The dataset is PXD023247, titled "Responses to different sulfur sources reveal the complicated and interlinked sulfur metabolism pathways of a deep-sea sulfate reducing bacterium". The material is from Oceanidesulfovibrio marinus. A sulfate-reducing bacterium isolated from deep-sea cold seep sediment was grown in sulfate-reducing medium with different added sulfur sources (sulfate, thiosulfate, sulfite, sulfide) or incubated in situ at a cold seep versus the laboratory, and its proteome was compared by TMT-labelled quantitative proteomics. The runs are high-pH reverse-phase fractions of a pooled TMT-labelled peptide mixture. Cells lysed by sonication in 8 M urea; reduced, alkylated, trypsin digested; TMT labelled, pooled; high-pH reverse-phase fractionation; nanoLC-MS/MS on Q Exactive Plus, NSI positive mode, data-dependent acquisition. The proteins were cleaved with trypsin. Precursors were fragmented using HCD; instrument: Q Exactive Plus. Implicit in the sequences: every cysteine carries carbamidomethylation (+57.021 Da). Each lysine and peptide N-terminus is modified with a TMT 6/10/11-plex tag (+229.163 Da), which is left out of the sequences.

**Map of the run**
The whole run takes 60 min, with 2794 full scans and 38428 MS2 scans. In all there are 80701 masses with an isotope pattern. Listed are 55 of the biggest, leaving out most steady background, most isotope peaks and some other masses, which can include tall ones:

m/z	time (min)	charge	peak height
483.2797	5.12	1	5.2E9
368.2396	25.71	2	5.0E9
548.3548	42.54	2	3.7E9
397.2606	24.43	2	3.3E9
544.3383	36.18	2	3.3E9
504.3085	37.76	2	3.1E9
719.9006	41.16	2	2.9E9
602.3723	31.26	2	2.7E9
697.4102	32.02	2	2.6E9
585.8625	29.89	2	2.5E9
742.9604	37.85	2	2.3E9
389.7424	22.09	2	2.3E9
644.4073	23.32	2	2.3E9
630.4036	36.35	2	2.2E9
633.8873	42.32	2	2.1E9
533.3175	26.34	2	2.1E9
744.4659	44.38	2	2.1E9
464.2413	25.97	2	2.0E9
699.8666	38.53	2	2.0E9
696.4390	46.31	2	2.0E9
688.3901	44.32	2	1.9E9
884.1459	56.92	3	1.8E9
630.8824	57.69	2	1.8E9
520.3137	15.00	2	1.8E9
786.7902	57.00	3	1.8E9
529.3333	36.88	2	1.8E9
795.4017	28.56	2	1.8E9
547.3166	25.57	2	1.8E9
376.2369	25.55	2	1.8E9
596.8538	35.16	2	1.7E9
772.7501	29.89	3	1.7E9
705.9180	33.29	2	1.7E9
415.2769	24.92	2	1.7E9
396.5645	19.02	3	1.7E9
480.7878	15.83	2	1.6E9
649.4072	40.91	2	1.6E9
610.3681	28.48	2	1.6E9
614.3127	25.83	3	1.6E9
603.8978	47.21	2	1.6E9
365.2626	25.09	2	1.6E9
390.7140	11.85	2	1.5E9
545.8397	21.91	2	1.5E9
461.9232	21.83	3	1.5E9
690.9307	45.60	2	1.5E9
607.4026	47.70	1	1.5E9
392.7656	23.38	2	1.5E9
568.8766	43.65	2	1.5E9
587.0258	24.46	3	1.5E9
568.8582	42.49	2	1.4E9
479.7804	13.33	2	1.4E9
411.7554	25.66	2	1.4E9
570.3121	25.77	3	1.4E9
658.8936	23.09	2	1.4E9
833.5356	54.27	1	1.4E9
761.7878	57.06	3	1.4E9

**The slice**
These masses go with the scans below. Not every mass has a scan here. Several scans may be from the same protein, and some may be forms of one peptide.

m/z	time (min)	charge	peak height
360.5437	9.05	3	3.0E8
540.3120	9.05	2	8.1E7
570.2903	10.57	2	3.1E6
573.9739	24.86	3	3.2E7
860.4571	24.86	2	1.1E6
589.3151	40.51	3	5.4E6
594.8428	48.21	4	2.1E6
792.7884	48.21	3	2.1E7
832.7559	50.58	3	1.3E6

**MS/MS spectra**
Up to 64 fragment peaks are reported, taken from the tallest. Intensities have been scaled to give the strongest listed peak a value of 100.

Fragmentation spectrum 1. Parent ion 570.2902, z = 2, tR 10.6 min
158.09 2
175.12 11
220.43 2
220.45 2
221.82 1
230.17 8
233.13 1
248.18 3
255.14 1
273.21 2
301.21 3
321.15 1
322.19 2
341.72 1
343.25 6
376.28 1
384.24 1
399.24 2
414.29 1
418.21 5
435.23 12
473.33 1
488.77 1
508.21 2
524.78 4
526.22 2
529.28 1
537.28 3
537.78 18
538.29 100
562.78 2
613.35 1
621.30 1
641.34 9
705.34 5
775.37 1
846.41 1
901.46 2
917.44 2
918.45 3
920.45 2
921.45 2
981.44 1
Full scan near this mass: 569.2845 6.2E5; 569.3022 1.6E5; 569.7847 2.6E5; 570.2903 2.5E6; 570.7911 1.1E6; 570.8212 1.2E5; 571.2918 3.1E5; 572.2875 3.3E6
Putative peptide: AM[+15.9949]AGEPYR [confident]
Fragment assignments: y1-NH3 = 158.09, y1 = 175.12, intact tag = 230.17, a1 = 273.21, b1 = 301.21, y2-NH3 = 321.15, b2-CH4SO = 384.24, y3-NH3 = 418.21, y3 = 435.23, parent-CH4SO^2 = 538.29, y5 = 621.30, b5-CH4SO = 641.34, b5 = 705.34, y7-CH4SO = 775.37, b7-CH4SO = 901.46

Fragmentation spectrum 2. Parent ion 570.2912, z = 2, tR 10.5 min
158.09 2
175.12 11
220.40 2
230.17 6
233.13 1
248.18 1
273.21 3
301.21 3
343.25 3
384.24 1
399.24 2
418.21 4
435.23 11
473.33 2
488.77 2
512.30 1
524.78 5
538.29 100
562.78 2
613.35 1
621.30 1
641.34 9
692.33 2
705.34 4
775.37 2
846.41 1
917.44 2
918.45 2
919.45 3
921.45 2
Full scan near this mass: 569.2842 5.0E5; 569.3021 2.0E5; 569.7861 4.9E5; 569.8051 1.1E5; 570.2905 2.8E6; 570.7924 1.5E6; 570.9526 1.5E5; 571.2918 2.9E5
The same precursor as scan 1 and at about the same time. Shared peaks include scan 1's b1, b5, y1, y3 and y5.
Putative peptide: AM[+15.9949]AGEPYR [confident]
Fragment assignments: y1-NH3 = 158.09, y1 = 175.12, intact tag = 230.17, a1 = 273.21, b1 = 301.21, b2-CH4SO = 384.24, y3-NH3 = 418.21, y3 = 435.23, b4-CH4SO = 512.30, parent-CH4SO^2 = 538.29, y5 = 621.30, b5-CH4SO = 641.34, y6 = 692.33, b5 = 705.34, y7-CH4SO = 775.37

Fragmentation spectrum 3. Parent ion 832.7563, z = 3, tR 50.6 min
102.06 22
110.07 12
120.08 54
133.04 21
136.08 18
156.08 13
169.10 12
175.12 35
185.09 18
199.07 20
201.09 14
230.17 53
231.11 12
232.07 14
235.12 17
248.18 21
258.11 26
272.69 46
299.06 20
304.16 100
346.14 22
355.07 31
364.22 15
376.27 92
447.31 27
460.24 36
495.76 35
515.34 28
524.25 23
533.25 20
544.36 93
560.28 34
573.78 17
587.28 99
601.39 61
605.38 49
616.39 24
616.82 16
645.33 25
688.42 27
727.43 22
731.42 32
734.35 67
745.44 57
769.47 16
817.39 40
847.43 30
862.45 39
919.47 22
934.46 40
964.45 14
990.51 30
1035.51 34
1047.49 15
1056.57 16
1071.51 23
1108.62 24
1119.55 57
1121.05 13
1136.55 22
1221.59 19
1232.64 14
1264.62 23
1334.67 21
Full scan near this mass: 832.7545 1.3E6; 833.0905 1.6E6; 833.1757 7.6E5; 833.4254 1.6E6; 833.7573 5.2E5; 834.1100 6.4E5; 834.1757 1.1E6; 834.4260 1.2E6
Putative peptide: ATITN[+0.9840]MGAELGATTSLFPADER [confident]
Fragment assignments: imm(E) = 102.06, imm(F) = 120.08, y1 = 175.12, intact tag = 230.17, internal GAE = 258.11, y2 = 304.16, b3 = 515.34, y5 = 587.28, b4 = 616.39, b5 = 731.42, y6 = 734.35, y7 = 847.43, b6 = 862.45, b7 = 919.47, y8 = 934.46, b8 = 990.51, y9 = 1035.51, b9 = 1119.55, y10 = 1136.55, b10 = 1232.64, y12 = 1264.62

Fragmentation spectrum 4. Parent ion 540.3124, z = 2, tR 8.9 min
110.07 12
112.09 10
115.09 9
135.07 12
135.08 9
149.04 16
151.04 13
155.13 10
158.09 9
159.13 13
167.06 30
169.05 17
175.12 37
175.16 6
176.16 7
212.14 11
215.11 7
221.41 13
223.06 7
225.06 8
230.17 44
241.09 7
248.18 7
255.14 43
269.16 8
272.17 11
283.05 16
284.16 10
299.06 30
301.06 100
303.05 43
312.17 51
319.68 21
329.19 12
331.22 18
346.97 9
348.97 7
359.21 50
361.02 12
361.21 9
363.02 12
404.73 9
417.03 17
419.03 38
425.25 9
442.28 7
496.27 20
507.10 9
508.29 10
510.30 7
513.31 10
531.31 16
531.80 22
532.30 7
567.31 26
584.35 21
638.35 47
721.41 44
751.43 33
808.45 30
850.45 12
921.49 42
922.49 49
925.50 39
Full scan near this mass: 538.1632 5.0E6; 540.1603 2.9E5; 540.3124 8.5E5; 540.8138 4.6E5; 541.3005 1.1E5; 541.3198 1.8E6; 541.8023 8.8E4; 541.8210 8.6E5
Putative peptide: EHAALGPR [confident]
Fragment assignments: imm(H) = 110.07, imm(R-NH3) = 112.09, y1-NH3 = 158.09, y1 = 175.12, intact tag = 230.17, y2-NH3 = 255.14, y2 = 272.17, y3-NH3 = 312.17, b4^2 = 319.68, y3 = 329.19, a1 = 331.22, b1 = 359.21, y7^2 = 361.21, b6^2 = 404.73, y4-NH3 = 425.25, y4 = 442.28, b2 = 496.27, y5 = 513.31, parent-H2O^2 = 531.31, parent-NH3^2 = 531.80, b3 = 567.31, y6 = 584.35, b4 = 638.35, y7 = 721.41, b5 = 751.43, b6 = 808.45

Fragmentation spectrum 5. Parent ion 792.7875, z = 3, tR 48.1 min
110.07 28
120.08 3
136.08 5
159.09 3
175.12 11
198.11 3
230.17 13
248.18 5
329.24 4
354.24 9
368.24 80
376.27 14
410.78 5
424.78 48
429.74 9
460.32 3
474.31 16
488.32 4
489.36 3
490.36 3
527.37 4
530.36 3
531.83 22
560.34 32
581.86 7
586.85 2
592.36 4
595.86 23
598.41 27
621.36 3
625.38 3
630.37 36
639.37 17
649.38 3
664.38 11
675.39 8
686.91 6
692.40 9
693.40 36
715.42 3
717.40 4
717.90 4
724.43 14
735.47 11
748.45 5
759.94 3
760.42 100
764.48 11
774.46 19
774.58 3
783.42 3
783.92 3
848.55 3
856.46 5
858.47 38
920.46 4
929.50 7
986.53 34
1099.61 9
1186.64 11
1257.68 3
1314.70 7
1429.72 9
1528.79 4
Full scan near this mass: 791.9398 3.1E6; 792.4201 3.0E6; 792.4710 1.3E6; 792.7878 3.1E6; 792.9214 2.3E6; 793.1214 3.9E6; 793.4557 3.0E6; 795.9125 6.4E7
Putative peptide: ILAAHLVDGASLGAPGSEISLR [confident]
Fragment assignments: imm(H) = 110.07, y1 = 175.12, intact tag = 230.17, b5^2 = 368.24, b6^2 = 424.78, y8^2 = 429.74, b7^2 = 474.31, y4 = 488.32, b3 = 527.37, b8^2 = 531.83, b9^2 = 560.34, b10-H2O^2 = 586.85, b10^2 = 595.86, b4 = 598.41, b11-H2O^2 = 630.37, b11^2 = 639.37, b12-H2O^2 = 686.91, b13-H2O^2 = 715.42, b13^2 = 724.43, b5 = 735.47, b14^2 = 759.94, b6 = 848.55, y8 = 858.47, y9 = 929.50, y10 = 986.53, y11 = 1099.61, y12 = 1186.64, y13 = 1257.68, y14 = 1314.70, y15 = 1429.72, y16 = 1528.79

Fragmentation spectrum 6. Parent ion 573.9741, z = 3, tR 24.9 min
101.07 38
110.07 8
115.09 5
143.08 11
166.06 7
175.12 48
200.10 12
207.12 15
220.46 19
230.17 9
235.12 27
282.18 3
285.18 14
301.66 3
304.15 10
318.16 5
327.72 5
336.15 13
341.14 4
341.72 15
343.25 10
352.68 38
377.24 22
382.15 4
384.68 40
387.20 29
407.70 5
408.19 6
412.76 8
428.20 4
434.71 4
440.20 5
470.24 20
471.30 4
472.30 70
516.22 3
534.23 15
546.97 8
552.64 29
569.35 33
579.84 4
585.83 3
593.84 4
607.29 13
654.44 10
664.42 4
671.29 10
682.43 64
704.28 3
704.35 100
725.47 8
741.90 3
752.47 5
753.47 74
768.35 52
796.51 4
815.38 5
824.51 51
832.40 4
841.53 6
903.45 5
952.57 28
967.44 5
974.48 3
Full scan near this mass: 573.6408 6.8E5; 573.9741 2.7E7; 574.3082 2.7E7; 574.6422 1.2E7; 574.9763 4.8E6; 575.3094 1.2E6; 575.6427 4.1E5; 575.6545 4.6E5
Putative peptide: LEPLAAQPHM[+15.9949]PDR [confident]
Fragment assignments: imm(Q) = 101.07, imm(H) = 110.07, internal AA-CO = 115.09, internal AA = 143.08, y1 = 175.12, internal AQ = 200.10, internal PH-CO = 207.12, intact tag = 230.17, internal PH = 235.12, internal PLA = 282.18, y5-CH4SO^2 = 304.15, y5^2 = 336.15, b1 = 343.25, y6-CH4SO^2 = 352.68, internal PHM[+15.9949] = 382.15, y6^2 = 384.68, y3 = 387.20, y7-NH3^2 = 440.20, y4-CH4SO = 470.24, b2 = 472.30, y4-H2O = 516.22, y4 = 534.23, parent-CH4SO^3 = 552.64, b3 = 569.35, b9^2 = 593.84, y5-CH4SO = 607.29, a4 = 654.44, b4-H2O = 664.42, y5 = 671.29, b4 = 682.43, y6-CH4SO = 704.35, a5 = 725.47, b5 = 753.47, y6 = 768.35, a6 = 796.51, b6 = 824.51, y7-CH4SO = 832.40, y8-CH4SO = 903.45, b7 = 952.57, y8 = 967.44, y9-CH4SO = 974.48

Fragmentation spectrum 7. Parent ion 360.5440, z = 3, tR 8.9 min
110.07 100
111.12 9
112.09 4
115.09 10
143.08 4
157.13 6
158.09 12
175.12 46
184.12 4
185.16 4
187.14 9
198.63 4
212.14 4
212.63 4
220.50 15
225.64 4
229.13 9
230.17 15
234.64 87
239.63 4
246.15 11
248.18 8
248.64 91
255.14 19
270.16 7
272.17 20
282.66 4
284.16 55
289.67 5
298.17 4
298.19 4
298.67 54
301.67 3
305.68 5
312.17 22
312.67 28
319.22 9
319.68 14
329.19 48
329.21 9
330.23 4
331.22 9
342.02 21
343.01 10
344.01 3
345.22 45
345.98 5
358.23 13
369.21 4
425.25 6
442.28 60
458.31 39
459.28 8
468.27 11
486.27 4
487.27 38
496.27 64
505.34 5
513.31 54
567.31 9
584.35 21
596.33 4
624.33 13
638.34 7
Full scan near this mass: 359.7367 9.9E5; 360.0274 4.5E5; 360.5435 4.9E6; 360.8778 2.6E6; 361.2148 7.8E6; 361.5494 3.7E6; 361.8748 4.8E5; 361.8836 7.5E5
Same neutral mass as scan 4, in a different charge state and at about the same time. Shared peaks include scan 4's b4, b4^2, y1, y2, y3, y4, y5 and y6.
Putative peptide: EHAALGPR [confident]
Fragment assignments: imm(H) = 110.07, imm(R-NH3) = 112.09, internal AA-CO = 115.09, internal AA = 143.08, y1-NH3 = 158.09, y1 = 175.12, intact tag = 230.17, b2-H2O^2 = 239.63, b2^2 = 248.64, y2-NH3 = 255.14, y2 = 272.17, b3^2 = 284.16, y3-NH3 = 312.17, b4^2 = 319.68, y3 = 329.19, a1 = 331.22, y4-NH3 = 425.25, y4 = 442.28, a2 = 468.27, b2 = 496.27, y5 = 513.31, b3 = 567.31, y6 = 584.35, b4 = 638.34

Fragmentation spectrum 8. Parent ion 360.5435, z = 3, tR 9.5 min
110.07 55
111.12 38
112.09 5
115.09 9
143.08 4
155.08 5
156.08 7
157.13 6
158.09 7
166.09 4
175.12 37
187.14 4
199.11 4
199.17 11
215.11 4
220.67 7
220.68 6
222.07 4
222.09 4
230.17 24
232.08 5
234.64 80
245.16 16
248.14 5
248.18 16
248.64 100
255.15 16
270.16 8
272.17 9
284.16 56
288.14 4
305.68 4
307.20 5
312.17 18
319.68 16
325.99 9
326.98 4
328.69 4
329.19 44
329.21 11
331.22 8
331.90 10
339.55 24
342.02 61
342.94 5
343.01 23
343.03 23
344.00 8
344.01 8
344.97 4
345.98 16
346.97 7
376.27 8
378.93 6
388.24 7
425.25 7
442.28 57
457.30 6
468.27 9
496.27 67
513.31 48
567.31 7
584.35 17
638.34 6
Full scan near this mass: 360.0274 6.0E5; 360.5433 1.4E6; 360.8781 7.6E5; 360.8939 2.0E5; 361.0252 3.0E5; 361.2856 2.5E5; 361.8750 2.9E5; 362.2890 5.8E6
Same precursor as scan 7. Recurring here: that scan's b4, b4^2, y1, y2, y3, y4, y5 and y6.
Putative peptide: EHAALGPR [confident]
Fragment assignments: imm(H) = 110.07, imm(R-NH3) = 112.09, internal AA-CO = 115.09, internal AA = 143.08, internal GP = 155.08, y1-NH3 = 158.09, y1 = 175.12, intact tag = 230.17, b2^2 = 248.64, y2-NH3 = 255.15, y2 = 272.17, b3^2 = 284.16, y3-NH3 = 312.17, b4^2 = 319.68, y3 = 329.19, a1 = 331.22, y4-NH3 = 425.25, y4 = 442.28, a2 = 468.27, b2 = 496.27, y5 = 513.31, b3 = 567.31, y6 = 584.35, b4 = 638.34

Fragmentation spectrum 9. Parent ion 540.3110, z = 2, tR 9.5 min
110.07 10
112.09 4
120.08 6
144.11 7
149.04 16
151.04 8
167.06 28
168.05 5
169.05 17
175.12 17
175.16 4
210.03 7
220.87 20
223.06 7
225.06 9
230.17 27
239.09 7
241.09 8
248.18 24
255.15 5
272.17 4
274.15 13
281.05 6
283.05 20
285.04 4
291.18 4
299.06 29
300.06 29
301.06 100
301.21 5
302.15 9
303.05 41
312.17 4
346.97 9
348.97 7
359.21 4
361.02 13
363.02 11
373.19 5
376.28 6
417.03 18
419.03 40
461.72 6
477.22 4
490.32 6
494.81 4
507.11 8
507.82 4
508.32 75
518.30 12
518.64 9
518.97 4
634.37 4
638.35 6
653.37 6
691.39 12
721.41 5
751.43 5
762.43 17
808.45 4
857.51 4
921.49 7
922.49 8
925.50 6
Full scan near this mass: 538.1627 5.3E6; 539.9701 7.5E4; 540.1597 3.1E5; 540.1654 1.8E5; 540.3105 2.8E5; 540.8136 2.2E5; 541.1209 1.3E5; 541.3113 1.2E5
The same neutral mass as scan 8, in a different charge state and at about the same time. Recurring here: that scan's b4, y1 and y2.
Putative peptide: EHAALGPR [fairly confident]
Fragment assignments: imm(H) = 110.07, imm(R-NH3) = 112.09, y1 = 175.12, intact tag = 230.17, y2-NH3 = 255.15, y2 = 272.17, y3-NH3 = 312.17, b1 = 359.21, b4 = 638.35, y7 = 721.41, b5 = 751.43, b6 = 808.45

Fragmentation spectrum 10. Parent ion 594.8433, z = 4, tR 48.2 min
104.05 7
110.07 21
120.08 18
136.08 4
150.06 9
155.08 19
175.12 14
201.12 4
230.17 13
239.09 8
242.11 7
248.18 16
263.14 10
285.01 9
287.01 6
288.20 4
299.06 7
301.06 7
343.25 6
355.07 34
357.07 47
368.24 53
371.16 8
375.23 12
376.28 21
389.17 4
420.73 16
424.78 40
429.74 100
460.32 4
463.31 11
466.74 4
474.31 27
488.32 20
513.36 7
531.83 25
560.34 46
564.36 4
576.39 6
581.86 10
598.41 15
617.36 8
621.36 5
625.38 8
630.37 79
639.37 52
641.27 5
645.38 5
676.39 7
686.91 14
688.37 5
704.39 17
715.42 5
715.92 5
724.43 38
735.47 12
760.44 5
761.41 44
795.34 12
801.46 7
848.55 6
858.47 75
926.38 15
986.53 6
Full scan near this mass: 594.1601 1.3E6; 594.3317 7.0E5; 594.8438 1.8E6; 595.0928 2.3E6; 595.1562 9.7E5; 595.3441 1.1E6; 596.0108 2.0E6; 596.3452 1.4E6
Same neutral mass as scan 5, in a different charge state and at about the same time. Shared peaks include scan 5's b9^2, b11^2, b13^2, y1, y4, y8, y8^2 and y10.
Putative peptide: ILAAHLVDGASLGAPGSEISLR [confident]
Fragment assignments: imm(H) = 110.07, internal PG = 155.08, y1 = 175.12, internal SL = 201.12, intact tag = 230.17, internal PGS = 242.11, y2 = 288.20, b1 = 343.25, b5^2 = 368.24, internal PGSE = 371.16, y3 = 375.23, y8-H2O^2 = 420.73, b6^2 = 424.78, y8^2 = 429.74, b7^2 = 474.31, y4 = 488.32, b8^2 = 531.83, b9^2 = 560.34, b4 = 598.41, y5 = 617.36, b11-H2O^2 = 630.37, b11^2 = 639.37, b12-H2O^2 = 686.91, y6 = 704.39, b13-H2O^2 = 715.42, b13-H2O^2 M+1 = 715.92, b13^2 = 724.43, b5 = 735.47, y7 = 761.41, b6 = 848.55, y8 = 858.47, y10 = 986.53

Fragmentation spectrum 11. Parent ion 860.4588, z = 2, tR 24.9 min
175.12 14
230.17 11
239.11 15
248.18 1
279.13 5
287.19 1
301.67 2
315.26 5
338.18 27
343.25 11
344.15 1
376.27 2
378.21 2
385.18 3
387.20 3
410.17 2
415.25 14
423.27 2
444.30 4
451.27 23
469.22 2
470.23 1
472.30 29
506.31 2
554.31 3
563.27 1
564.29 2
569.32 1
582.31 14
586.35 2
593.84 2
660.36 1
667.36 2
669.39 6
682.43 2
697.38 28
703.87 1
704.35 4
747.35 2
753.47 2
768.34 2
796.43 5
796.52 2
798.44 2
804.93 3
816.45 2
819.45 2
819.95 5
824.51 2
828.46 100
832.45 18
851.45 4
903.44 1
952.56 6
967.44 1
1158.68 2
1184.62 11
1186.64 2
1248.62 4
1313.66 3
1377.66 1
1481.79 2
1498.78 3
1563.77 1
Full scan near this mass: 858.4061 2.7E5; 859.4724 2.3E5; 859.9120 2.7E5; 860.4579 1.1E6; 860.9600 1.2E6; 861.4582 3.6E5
The same neutral mass as scan 6, in a different charge state and at about the same time. Recurring here: that scan's b5, b6, b7, b9^2, y1, y3, y6 and y8.
Putative peptide: LEPLAAQPHM[+15.9949]PDR [confident]
Fragment assignments: y1 = 175.12, intact tag = 230.17, a1 = 315.26, b1 = 343.25, y3 = 387.20, a2 = 444.30, y4-CH4SO = 470.23, b2 = 472.30, b9^2 = 593.84, b10^2 = 667.36, b4 = 682.43, y6-CH4SO = 704.35, b5 = 753.47, y6 = 768.34, b6 = 824.51, parent-CH4SO^2 = 828.46, parent-H2O^2 = 851.45, y8-CH4SO = 903.44, b7 = 952.56, y8 = 967.44, y11-CH4SO = 1184.62, y11 = 1248.62, y12-CH4SO = 1313.66, y12 = 1377.66, b12-CH4SO = 1481.79

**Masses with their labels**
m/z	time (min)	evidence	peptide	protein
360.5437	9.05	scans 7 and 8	EHAALGPR	Aconitate hydratase A (A0ABX6NHU3)
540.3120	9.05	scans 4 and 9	EHAALGPR	Aconitate hydratase A (A0ABX6NHU3)
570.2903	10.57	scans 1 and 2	AM[+15.9949]AGEPYR	Aconitate hydratase A (A0ABX6NHU3)
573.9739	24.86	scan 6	LEPLAAQPHM[+15.9949]PDR	Aconitate hydratase A (A0ABX6NHU3)
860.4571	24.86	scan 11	LEPLAAQPHM[+15.9949]PDR	Aconitate hydratase A (A0ABX6NHU3)
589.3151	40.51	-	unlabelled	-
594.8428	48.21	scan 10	ILAAHLVDGASLGAPGSEISLR	Aconitate hydratase A (A0ABX6NHU3)
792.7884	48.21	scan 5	ILAAHLVDGASLGAPGSEISLR	Aconitate hydratase A (A0ABX6NHU3)
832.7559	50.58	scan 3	ATITN[+0.9840]MGAELGATTSLFPADER	Aconitate hydratase A (A0ABX6NHU3)

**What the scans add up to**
- Scans 1, 2, 3, 4, 5, 6, 7, 8, 9, 10 and 11: 5 peptides of Aconitate hydratase A (E8L03_09675, A0ABX6NHU3). These scans cover residues 9-30, 145-152, 210-231, 267-279 and 543-550 of its 649 residues.